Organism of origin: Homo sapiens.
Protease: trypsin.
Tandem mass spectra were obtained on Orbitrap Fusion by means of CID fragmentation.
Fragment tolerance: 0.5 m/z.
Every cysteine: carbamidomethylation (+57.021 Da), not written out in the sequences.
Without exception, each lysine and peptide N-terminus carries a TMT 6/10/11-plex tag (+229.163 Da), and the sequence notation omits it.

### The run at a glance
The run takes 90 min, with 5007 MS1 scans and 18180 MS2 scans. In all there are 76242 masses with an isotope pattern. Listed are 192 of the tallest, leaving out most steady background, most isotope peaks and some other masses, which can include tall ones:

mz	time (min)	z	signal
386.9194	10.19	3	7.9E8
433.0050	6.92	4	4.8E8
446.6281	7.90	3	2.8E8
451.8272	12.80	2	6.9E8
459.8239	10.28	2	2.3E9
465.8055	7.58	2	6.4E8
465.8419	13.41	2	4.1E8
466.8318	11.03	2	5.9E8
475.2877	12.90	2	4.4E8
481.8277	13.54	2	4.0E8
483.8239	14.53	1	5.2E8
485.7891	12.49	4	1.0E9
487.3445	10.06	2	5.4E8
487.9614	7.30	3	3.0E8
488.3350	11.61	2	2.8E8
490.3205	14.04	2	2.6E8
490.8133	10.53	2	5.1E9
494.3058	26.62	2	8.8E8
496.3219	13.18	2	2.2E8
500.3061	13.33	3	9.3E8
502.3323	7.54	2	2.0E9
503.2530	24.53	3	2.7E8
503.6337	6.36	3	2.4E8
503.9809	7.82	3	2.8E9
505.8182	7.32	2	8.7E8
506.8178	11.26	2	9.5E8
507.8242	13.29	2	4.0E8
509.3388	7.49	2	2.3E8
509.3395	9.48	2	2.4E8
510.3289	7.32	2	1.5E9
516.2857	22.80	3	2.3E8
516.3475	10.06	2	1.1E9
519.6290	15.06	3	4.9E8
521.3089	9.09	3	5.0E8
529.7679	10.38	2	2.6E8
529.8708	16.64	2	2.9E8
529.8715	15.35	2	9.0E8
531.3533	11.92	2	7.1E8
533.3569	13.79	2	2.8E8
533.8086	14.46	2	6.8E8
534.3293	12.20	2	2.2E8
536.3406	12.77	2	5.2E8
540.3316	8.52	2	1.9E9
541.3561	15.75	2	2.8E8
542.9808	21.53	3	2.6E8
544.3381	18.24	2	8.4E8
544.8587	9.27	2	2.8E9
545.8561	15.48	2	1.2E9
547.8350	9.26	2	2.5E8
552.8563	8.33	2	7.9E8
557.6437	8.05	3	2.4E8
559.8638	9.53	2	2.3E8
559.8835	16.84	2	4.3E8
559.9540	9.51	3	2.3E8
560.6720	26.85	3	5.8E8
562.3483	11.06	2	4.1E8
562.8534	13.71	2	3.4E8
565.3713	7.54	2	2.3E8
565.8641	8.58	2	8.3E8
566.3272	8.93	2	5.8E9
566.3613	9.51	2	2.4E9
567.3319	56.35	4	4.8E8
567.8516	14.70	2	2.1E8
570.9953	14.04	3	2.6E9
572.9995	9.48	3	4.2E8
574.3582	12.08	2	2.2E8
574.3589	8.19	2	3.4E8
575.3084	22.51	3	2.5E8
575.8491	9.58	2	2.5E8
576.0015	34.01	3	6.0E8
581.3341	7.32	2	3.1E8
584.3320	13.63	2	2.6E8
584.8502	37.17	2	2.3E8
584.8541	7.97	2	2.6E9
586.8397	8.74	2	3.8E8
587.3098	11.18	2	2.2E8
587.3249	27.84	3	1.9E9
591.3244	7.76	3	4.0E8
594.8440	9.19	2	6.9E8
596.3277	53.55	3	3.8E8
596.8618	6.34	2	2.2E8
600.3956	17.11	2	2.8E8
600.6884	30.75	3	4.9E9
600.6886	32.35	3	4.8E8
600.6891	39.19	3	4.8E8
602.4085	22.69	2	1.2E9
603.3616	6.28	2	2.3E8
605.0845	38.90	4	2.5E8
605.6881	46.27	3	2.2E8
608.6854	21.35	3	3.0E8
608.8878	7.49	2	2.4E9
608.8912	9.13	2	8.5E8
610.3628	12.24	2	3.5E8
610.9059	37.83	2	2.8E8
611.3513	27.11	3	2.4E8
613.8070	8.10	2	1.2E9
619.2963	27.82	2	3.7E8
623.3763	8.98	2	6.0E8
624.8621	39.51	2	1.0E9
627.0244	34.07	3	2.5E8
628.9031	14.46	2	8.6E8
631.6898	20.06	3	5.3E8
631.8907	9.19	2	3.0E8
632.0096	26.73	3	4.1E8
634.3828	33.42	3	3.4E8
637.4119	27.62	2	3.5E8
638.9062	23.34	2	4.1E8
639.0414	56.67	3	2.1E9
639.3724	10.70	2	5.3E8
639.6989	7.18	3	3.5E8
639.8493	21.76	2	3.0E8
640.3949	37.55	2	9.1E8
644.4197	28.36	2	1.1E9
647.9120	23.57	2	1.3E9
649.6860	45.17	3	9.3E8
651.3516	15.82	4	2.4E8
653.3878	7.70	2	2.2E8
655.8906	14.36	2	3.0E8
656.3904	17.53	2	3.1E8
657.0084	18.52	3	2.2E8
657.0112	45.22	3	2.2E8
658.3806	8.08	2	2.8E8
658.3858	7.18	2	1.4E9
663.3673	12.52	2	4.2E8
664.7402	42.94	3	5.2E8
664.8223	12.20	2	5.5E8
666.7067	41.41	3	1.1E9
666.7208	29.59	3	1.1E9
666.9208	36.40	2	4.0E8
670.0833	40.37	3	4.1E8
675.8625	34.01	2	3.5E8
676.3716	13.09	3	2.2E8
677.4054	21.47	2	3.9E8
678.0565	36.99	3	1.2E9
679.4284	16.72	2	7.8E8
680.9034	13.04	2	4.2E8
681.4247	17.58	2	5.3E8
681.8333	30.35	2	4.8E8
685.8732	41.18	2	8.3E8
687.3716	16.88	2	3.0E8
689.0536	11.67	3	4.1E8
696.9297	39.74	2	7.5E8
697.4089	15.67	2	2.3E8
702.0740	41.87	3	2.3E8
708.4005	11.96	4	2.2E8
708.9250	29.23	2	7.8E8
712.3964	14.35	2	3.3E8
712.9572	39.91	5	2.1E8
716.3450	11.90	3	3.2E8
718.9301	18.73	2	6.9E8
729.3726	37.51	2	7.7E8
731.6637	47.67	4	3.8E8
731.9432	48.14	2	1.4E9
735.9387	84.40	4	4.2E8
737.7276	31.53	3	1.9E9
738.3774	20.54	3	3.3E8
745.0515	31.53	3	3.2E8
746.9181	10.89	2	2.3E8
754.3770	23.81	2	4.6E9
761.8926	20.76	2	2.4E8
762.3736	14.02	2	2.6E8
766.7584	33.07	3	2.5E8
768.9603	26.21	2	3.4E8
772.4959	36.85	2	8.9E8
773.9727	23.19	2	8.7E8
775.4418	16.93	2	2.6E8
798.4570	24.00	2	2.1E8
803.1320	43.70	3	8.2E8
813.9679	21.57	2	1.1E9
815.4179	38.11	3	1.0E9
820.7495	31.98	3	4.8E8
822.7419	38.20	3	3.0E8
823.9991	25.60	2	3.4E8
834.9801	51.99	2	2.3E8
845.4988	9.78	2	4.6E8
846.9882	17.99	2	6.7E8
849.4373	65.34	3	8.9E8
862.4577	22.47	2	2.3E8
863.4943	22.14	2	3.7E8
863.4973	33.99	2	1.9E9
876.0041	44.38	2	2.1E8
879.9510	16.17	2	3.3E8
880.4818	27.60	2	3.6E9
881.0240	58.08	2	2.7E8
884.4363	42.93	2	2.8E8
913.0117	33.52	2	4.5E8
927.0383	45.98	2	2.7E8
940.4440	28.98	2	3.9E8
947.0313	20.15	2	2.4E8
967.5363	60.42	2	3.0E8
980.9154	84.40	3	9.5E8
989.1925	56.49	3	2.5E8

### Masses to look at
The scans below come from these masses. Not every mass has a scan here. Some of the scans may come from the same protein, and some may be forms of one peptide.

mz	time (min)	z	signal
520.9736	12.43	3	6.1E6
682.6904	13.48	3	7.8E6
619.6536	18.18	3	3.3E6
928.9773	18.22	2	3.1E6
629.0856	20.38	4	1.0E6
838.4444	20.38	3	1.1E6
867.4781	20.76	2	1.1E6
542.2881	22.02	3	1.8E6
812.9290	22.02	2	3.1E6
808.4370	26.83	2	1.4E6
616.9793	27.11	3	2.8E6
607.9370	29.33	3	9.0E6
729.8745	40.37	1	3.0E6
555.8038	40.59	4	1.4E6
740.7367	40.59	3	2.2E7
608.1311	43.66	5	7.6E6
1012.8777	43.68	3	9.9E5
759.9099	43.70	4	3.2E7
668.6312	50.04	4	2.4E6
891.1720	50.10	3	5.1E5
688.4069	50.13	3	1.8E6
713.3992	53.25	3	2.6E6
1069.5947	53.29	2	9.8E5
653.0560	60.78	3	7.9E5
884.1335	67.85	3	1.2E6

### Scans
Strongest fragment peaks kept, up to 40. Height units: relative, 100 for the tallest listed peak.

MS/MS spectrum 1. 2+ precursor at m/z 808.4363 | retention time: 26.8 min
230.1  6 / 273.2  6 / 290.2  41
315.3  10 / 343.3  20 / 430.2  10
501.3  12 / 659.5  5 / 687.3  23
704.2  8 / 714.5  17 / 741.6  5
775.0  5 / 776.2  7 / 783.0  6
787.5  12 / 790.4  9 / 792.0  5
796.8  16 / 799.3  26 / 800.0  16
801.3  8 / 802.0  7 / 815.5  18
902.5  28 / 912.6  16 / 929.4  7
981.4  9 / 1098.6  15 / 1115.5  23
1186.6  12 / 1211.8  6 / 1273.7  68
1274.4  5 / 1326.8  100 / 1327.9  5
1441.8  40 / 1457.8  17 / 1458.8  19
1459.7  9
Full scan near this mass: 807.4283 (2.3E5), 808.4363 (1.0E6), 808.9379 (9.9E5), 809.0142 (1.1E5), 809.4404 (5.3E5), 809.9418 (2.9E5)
What each peak is:
y2 +DR 290.2
y6 714.5
y7 +S 801.3
y8 +Q 929.4
y9 +W 1115.5
y10 +A 1186.6
y11 +S 1273.7
b1 +I 343.3
b2 +S 430.2
b4 +AW 687.3
b5 +Q 815.5
b6 +S 902.5
b8 +PV 1098.6
b9 +L 1211.8
b10 +D 1326.8
b11 +D 1441.8
y2-NH3 273.2
y8-NH3 912.6
b7-H2O 981.4
a1 315.3
a4 659.5
a5 787.5
b3 or y4-NH3 501.3
parent-H2O^2 799.3
b10 iso1 1327.9
Best match: ISAWQSPVLDDR
Confidence: 99%
Could also be: none

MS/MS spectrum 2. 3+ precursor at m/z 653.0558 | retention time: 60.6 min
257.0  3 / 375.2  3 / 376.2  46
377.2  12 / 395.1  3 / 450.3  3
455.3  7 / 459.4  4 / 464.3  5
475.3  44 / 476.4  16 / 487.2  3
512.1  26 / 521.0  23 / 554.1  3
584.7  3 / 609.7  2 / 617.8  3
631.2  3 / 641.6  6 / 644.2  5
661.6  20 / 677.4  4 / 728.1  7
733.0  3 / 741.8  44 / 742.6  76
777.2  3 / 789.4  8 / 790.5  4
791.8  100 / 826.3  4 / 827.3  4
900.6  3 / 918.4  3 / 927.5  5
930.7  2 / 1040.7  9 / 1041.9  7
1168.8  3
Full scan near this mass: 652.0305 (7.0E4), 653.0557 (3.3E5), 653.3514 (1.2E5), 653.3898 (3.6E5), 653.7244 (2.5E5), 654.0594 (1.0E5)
What each peak is:
y1 +K 376.2
y2 +V 475.3
y4 +QW 789.4
y4^2 395.1
y8^2 631.2
b3 +GLS 487.2
b6 +PLE 826.3
b7 +T 927.5
b7^2 464.3
b8^2 +L 521.0
b9^2 +Q 584.7
b11^2 +QW 741.8
b12^2 +V 791.8
b7-H2O^2 455.3
b8-H2O^2 or b8-NH3^2 512.1
y1 iso1 377.2
y2 iso1 476.4
y4 iso1 790.5
Best match: GLSPLETLQQWVK
Confidence: 99%
Could also be: none

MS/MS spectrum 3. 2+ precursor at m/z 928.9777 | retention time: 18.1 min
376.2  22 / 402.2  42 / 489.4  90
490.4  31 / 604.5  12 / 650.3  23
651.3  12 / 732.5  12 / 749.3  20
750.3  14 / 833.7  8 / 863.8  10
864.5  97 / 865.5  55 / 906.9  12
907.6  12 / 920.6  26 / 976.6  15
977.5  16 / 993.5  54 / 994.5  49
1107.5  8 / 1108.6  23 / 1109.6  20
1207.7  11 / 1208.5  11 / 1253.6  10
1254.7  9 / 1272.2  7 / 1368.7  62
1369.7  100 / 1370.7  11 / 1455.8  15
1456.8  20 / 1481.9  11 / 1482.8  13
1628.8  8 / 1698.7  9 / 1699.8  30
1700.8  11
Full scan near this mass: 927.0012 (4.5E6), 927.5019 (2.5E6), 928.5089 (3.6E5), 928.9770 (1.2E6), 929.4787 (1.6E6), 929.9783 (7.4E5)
What each peak is:
y1 +K 376.2
y2 +I 489.4
y5 +GAD 732.5
y7 +CT 993.5
y8 +D 1108.6
y9 +V 1207.7
y11 +TF 1455.8
b2 +GD 402.2
b4 +TF 650.3
b6 +VD 864.5
b10 1253.6
b11 +D 1368.7
y7-NH3 976.6
b8-H2O 1107.5
y3 or y9^2 604.5
y2 iso1 490.4
b4 iso1 651.3
b6 iso1 865.5
y8 iso1 1109.6
b10 iso1 1254.7
Best match: GDTFVDCTGADIK
Confidence: 99%
Could also be: none

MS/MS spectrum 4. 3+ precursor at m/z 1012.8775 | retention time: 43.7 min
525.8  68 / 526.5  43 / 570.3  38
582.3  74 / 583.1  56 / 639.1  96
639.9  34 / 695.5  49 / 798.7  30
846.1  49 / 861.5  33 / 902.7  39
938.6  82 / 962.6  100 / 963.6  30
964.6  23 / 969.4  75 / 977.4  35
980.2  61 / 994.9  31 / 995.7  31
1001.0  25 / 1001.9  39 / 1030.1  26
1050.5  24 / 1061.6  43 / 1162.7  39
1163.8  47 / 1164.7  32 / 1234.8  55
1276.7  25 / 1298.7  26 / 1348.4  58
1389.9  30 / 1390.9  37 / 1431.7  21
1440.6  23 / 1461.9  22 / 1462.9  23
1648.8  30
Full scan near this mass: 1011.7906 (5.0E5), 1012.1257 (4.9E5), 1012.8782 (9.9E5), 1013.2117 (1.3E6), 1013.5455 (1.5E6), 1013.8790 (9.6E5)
What each peak is:
y5 861.5
y6 +T 962.6
y7 +V 1061.6
y8 +T 1162.7
y11 +NNA 1461.9
b4 570.3
b6 +PM 798.7
b8 +HD 1050.5
b8^2 525.8
b9 +L 1163.8
b10 +L 1276.7
b10^2 639.1
b11 +L 1389.9
b11^2 695.5
b14^2 +WNN 902.7
y6 iso1 963.6
b9 iso1 1164.7
y11 iso1 1462.9
Best match: IVGAPMHDLLLWNNATVTTCHSK
Confidence: 99%
Could also be: none

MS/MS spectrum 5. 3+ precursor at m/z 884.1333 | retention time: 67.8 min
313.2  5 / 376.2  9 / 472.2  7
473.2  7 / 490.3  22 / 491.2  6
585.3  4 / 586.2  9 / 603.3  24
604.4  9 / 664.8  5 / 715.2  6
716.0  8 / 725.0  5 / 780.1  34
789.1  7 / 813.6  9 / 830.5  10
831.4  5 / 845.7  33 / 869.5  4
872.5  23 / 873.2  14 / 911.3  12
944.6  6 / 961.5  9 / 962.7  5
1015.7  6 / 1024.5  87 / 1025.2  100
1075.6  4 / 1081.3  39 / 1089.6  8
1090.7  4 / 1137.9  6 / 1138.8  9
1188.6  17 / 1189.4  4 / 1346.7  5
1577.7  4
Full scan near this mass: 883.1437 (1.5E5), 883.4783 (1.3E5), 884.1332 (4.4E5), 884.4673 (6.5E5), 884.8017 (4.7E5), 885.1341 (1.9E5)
What each peak is:
y1 +K 376.2
y2 +N 490.3
y3 +L 603.3
y5 +NI 830.5
y6 +M 961.5
b8 1089.6
b9 +V 1188.6
b11 +SA 1346.7
b13^2 +TE 789.1
b17^2 1024.5
b18^2 +L 1081.3
y3-H2O 585.3
y6-NH3 944.6
b11-H2O^2 664.8
b13-H2O^2 780.1
b14^2 or y13^2 845.7
b15^2 or y14^2 911.3
y2 iso1 491.2
y3 iso1 604.4
y5 iso1 831.4
y6 iso1 962.7
b9 iso1 1189.4
Best match: QLAGDDMEVSATELMNILNK
Confidence: 99%
Could also be: none

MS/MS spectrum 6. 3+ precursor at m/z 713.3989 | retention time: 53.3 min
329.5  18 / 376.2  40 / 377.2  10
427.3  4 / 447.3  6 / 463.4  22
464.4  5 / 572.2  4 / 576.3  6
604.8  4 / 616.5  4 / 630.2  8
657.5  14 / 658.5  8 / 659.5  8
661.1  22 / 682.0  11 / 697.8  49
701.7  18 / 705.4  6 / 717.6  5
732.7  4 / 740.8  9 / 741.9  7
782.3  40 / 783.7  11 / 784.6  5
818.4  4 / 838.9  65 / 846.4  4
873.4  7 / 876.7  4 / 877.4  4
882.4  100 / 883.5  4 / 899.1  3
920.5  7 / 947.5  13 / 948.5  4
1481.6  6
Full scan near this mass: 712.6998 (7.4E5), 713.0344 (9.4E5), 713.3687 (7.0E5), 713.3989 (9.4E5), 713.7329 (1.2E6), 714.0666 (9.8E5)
What each peak is:
y1 +K 376.2
y2 +S 463.4
y3 +L 576.3
y4 +E 705.4
b5 818.4
b6 +E 947.5
b11^2 782.3
b12^2 +L 838.9
b13^2 +S 882.4
b2-NH3 427.3
y9^2 or b9^2 661.1
y1 iso1 377.2
y2 iso1 464.4
b6 iso1 948.5
Best match: TLDQMEPYLIELSK
Confidence: 90%
Could also be: none

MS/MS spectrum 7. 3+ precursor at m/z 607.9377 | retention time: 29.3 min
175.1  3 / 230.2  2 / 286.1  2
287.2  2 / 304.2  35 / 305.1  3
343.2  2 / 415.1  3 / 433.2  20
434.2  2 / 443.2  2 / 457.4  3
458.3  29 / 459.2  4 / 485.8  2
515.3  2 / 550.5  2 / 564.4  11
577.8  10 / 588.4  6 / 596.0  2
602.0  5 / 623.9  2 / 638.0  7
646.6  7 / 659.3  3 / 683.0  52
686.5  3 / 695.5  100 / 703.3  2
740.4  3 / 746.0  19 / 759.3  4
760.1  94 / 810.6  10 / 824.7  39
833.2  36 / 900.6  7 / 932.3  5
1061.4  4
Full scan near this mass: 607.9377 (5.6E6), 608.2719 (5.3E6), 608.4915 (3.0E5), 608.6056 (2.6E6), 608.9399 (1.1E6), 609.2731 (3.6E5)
What each peak is:
y1 +R 175.1
y2 +E 304.2
y3 +E 433.2
y11^2 683.0
y12^2 +D 740.4
b1 +L 343.2
b2 +D 458.3
b3 +G 515.3
b5 +MG 703.3
b8^2 +CLE(+21.98) 564.4
b9^2 +F 638.0
b10^2 +D 695.5
b11^2 +E 760.1
b12^2 +E 824.7
y2-H2O 286.1
y3 iso1 434.2
b2 iso1 459.2
Best match: LDGMGCLEFDEER, carrying a sodium ion in place of a proton (+21.982 Da) at an undetermined site
Confidence: 90%
Could also be: none

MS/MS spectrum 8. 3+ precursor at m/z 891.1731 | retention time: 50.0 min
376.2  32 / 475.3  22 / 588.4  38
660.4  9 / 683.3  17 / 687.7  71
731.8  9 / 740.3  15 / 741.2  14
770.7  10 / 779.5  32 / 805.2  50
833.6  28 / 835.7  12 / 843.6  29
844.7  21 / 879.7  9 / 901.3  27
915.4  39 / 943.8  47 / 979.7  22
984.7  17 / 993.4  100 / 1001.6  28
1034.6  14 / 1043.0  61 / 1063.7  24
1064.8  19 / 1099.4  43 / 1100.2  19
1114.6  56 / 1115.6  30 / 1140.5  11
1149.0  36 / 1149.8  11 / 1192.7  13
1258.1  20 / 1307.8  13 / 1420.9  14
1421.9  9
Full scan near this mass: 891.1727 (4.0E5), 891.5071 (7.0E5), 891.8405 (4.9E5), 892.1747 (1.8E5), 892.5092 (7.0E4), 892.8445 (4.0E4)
What each peak is:
y1 +K 376.2
y2 +V 475.3
y3 +L 588.4
y6 +GVV 843.6
y8 +GY 1063.7
y9 +E 1192.7
y11 +NN 1420.9
y12^2 +H 779.5
b4 660.4
b7 +NNI 1001.6
b8 +I 1114.6
b10^2 +HN 683.3
b11^2 +N 740.3
b12^2 +E 805.2
b13^2 +G 833.6
b14^2 +Y 915.4
b15^2 +G 943.8
b16^2 +V 993.4
b17^2 +V 1043.0
b18^2 +L 1099.4
b19^2 +V 1149.0
y8 iso1 1064.8
b8 iso1 1115.6
y11 iso1 1421.9
Best match: ISMVNNIIHNNEGYGVVLVK
Confidence: 99%
Could also be: none

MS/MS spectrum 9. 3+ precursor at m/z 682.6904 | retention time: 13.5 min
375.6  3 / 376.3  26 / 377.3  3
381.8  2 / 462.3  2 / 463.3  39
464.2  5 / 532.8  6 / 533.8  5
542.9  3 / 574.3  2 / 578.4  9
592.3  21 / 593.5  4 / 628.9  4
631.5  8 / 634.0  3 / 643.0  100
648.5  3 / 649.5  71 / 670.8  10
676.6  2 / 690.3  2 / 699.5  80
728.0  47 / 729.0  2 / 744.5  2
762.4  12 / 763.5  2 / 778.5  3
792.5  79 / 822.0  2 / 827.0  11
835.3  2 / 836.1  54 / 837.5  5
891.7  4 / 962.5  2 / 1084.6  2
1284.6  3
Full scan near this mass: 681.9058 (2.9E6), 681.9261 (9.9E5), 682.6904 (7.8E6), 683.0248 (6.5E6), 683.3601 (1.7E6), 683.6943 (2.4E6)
What each peak is:
y1 +K 376.3
y2 +S 463.3
y3 +E 592.3
y4 +G 649.5
y5 +L 762.4
y5^2 381.8
y6 +E 891.7
y7 +A 962.5
b5 837.5
b7 +SC 1084.6
b7^2 542.9
b8^2 +A 578.4
b9 +E 1284.6
b9^2 643.0
b10^2 +L 699.5
b12^2 +GE 792.5
b13^2 +S 836.1
y3-H2O 574.3
y4-H2O 631.5
b9-H2O^2 634.0
b10-H2O^2 690.3
b13-H2O^2 827.0
y1 iso1 377.3
y2 iso1 464.2
y5 iso1 763.5
Best match: HILEDSCAELGESK
Confidence: 99%
Could also be: none

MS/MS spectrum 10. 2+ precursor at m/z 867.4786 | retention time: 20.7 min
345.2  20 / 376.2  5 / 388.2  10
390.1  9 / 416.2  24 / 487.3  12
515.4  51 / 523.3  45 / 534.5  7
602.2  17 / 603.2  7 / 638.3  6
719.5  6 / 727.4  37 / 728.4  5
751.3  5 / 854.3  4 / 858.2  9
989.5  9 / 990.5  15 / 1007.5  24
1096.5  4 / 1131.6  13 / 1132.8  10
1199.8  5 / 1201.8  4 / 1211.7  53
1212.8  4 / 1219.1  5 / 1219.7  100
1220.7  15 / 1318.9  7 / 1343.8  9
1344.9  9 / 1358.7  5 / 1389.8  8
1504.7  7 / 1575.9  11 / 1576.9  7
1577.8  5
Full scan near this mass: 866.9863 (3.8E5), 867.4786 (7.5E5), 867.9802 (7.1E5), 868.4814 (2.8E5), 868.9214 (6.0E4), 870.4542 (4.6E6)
What each peak is:
y1 +K 376.2
y2 +F 523.3
y3 +D 638.3
y6 +QQL 1007.5
y8 +PD 1219.7
y9 +V 1318.9
y10 +A 1389.8
b1 +D 345.2
b2 +A 416.2
b3 +V 515.4
b5 +PD 727.4
b8 +QQL 1096.5
b9 +D 1211.7
b10 +F 1358.7
y6-H2O 989.5
y6-NH3 990.5
a2 388.2
a3 487.3
parent-H2O^2 858.2
b5 iso1 728.4
b9 iso1 1212.8
y8 iso1 1220.7
Best match: DAVPDQQLDFK
Confidence: 99%
Could also be: none

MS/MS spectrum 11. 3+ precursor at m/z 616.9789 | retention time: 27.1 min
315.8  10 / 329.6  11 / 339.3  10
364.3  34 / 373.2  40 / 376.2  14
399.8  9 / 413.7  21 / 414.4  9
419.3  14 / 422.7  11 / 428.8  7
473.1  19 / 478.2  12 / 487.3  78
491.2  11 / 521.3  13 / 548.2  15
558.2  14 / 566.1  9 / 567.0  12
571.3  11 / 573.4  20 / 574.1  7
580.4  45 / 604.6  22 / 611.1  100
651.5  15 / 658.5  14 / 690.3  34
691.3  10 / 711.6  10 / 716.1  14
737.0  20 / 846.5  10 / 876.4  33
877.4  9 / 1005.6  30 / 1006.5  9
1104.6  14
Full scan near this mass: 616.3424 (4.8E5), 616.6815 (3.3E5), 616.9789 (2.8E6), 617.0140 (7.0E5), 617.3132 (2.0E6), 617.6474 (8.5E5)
What each peak is:
y3 +LMR 419.3
y4 +E 548.2
y6 +AA 690.3
y7 +W 876.4
y8 +E 1005.6
y9 +V 1104.6
b2 +YQ 521.3
b3 +H 658.5
b3^2 329.6
b4^2 +S 373.2
b5^2 +V 422.7
b6^2 +E 487.3
b7^2 +W 580.4
b9^2 +AA 651.5
b10^2 +E 716.1
b6-H2O^2 478.2
b7-H2O^2 571.3
parent-H2O^3 611.1
y6 iso1 691.3
y7 iso1 877.4
y8 iso1 1006.5
Best match: YQHSVEWAAELMR
Confidence: 99%
Could also be: none

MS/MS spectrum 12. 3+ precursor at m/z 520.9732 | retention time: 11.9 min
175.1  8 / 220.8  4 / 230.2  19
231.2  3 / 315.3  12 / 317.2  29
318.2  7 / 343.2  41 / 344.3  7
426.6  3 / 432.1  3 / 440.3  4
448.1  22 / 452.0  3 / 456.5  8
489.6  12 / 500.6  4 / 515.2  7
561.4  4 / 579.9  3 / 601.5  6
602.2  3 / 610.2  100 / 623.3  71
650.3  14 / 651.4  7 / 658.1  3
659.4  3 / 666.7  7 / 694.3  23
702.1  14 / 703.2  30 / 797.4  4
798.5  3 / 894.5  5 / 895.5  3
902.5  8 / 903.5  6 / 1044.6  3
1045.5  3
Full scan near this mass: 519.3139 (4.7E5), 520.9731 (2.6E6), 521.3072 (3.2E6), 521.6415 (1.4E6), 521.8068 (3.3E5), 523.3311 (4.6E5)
What each peak is:
y1 +R 175.1
y3 +AA 317.2
y4 +D 432.1
y8^2 456.5
y11^2 +PPL 610.2
b1 +L 343.2
b2 +P 440.3
b9^2 623.3
b11^2 +AA 694.3
y7-NH3 797.4
a1 315.3
b4 or b10-NH3^2 650.3
Best match: LPPLPPREDAAR
Confidence: 99%
Could also be: none

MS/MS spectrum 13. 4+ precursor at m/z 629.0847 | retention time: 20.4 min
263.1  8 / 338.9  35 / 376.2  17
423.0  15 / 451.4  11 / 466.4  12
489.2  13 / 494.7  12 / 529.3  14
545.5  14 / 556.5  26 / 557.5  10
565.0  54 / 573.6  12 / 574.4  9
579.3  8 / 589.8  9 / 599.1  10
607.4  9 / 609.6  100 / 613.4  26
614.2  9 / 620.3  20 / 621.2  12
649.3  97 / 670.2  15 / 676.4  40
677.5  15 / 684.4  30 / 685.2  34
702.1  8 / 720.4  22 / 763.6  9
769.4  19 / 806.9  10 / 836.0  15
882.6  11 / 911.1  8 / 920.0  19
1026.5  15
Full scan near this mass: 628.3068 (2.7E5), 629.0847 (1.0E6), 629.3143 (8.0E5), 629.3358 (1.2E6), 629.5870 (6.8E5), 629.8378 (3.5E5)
What each peak is:
y5 579.3
y6 +P 676.4
y6^2 338.9
y8^2 +PA 423.0
y11^2 +PLG 556.5
y12^2 +Q 620.3
y13^2 +G 649.3
y14^2 +A 684.4
y16^2 +SA 763.6
b3 +VSE 545.5
b13^2 702.1
y9^2 or b7^2 451.4
b15^2 or y17^2 806.9
y6 iso1 677.5
Best match: VSEPSGDSSAAGQPLGPAPPPPIR
Confidence: 90%
Could also be: none

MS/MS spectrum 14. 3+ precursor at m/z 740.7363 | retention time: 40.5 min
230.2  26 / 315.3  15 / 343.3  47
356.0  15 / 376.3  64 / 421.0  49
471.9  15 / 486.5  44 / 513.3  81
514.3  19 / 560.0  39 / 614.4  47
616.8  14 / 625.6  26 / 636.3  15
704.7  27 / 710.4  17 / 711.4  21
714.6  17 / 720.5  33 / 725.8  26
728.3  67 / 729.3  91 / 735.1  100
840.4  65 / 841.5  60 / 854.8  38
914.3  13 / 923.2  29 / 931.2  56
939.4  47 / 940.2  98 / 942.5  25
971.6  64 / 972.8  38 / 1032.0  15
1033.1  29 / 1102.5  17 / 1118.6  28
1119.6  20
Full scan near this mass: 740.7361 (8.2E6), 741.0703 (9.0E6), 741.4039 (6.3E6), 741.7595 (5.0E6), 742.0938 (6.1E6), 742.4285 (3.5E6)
What each peak is:
y1 +K 376.3
y2 +H 513.3
y3 +T 614.4
y4 +N 728.3
y5 +L 841.5
y6 +T 942.5
y6^2 471.9
y7 +C 1102.5
y8^2 +F 625.6
y14^2 939.4
b1 +L 343.3
b7 971.6
b7^2 486.5
b8 +F 1118.6
b8^2 560.0
b13^2 854.8
b14^2 +H 923.2
y4-H2O 710.4
y4-NH3 711.4
a1 315.3
y8-NH3^2 or y8-H2O^2 616.8
y12^2 or b6 840.4
parent-H2O^3 735.1
y2 iso1 514.3
b8 iso1 1119.6
Best match: LPTAEVMFCTLNTHK
Confidence: 99%
Could also be: none

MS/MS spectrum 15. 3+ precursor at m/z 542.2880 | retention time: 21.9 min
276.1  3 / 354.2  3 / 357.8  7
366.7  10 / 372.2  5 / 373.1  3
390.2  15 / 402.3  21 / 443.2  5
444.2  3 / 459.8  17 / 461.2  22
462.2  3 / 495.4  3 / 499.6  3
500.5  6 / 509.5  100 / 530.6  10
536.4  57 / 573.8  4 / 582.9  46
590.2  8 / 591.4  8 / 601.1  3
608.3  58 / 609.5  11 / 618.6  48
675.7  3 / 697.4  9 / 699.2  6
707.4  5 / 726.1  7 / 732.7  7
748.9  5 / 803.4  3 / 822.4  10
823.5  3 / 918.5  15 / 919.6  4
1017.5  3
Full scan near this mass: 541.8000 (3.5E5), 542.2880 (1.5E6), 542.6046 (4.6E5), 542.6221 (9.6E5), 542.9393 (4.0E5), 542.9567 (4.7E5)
What each peak is:
y2 +TR 276.1
y3 +N 390.2
y4 +A 461.2
y5 +F 608.3
y6 +V 707.4
y6^2 354.2
y7 +D 822.4
b6^2 366.7
b7 +A 803.4
b7^2 402.3
b8 +D 918.5
b8^2 459.8
b9 +V 1017.5
b9^2 509.5
b10^2 +F 582.9
b11^2 +A 618.6
b13^2 +NT 726.1
y3-H2O 372.2
y4-H2O 443.2
y5-H2O 590.2
b9-H2O^2 500.5
b10-H2O^2 573.8
parent-H2O^3 536.4
y4 iso1 462.2
y5 iso1 609.5
y7 iso1 823.5
b8 iso1 919.6
Best match: GTSGSLADVFANTR
Confidence: 99%
Could also be: none

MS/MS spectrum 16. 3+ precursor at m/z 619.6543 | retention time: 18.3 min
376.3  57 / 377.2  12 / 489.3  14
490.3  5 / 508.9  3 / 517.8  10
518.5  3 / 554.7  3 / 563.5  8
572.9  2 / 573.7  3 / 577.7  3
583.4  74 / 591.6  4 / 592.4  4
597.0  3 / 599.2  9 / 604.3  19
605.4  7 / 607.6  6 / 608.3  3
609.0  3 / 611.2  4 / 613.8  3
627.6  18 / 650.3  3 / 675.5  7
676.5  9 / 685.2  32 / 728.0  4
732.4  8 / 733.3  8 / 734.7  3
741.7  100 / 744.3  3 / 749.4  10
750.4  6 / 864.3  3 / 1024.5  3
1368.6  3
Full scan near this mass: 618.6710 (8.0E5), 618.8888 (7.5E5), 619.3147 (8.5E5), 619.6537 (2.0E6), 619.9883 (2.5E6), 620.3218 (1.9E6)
Same neutral mass as scan 3, at another charge and at about the same time. The peaks in common include that scan's b4, b11, y1 and y2.
What each peak is:
y1 +K 376.3
y2 +I 489.3
y3 +D 604.3
y4 +A 675.5
b4 650.3
b5 +V 749.4
b7 +DC 1024.5
b10^2 +TGA 627.6
b11 +D 1368.6
b11^2 685.2
b12^2 +I 741.7
y5 or b12-H2O^2 732.4
parent-H2O^3 613.8
y1 iso1 377.2
y2 iso1 490.3
y3 iso1 605.4
Best match: GDTFVDCTGADIK
Confidence: 99%
Could also be: none

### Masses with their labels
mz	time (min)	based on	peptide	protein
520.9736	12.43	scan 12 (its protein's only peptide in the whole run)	LPPLPPREDAAR	CREG1 (rests on one peptide)
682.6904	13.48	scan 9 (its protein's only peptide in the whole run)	HILEDSCAELGESK	SDE2 (rests on one peptide)
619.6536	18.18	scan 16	GDTFVDCTGADIK	SHCBP1
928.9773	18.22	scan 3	GDTFVDCTGADIK	SHCBP1
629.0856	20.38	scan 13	VSEPSGDSSAAGQPLGPAPPPPIR	TONSL
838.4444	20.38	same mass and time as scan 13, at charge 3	VSEPSGDSSAAGQPLGPAPPPPIR	TONSL
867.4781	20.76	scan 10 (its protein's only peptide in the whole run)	DAVPDQQLDFK	DHX57 (rests on one peptide)
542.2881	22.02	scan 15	GTSGSLADVFANTR	DIP2B
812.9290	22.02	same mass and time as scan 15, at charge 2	GTSGSLADVFANTR	DIP2B
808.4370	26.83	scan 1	ISAWQSPVLDDR	GBA2
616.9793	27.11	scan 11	YQHSVEWAAELMR	TSEN2
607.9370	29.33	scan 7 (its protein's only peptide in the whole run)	LDGMGCLEFDEER + a sodium ion in place of a proton (+21.982 Da) (site open)	CBFB (or a close relative) (rests on one peptide)
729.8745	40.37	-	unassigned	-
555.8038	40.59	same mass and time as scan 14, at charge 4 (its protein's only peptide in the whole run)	LPTAEVMFCTLNTHK	GIPC1 (rests on one peptide)
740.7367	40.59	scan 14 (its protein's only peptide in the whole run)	LPTAEVMFCTLNTHK	GIPC1 (rests on one peptide)
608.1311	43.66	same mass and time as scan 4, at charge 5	IVGAPMHDLLLWNNATVTTCHSK	MTHFD1
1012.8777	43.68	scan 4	IVGAPMHDLLLWNNATVTTCHSK	MTHFD1
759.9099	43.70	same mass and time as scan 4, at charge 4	IVGAPMHDLLLWNNATVTTCHSK	MTHFD1
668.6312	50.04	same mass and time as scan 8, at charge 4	ISMVNNIIHNNEGYGVVLVK	SHCBP1
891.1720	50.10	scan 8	ISMVNNIIHNNEGYGVVLVK	SHCBP1
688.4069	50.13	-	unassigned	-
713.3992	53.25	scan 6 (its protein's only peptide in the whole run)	TLDQMEPYLIELSK	DPH6 (rests on one peptide)
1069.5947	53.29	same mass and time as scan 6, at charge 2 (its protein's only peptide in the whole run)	TLDQMEPYLIELSK	DPH6 (rests on one peptide)
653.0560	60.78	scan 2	GLSPLETLQQWVK	TONSL
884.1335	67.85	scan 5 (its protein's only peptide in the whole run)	QLAGDDMEVSATELMNILNK	CAPNS1 (rests on one peptide)

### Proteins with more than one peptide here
- Scans 2 and 13: 2 peptides of Tonsoku-like protein (TONSL, Q96HA7). These scans cover residues 631-643 and 911-934 of its 1378 residues.
- Scans 3, 8 and 16: 2 peptides of SHC SH2 domain-binding protein 1 (SHCBP1, Q8NEM2). These scans cover residues 420-432 and 529-548 of its 672 residues.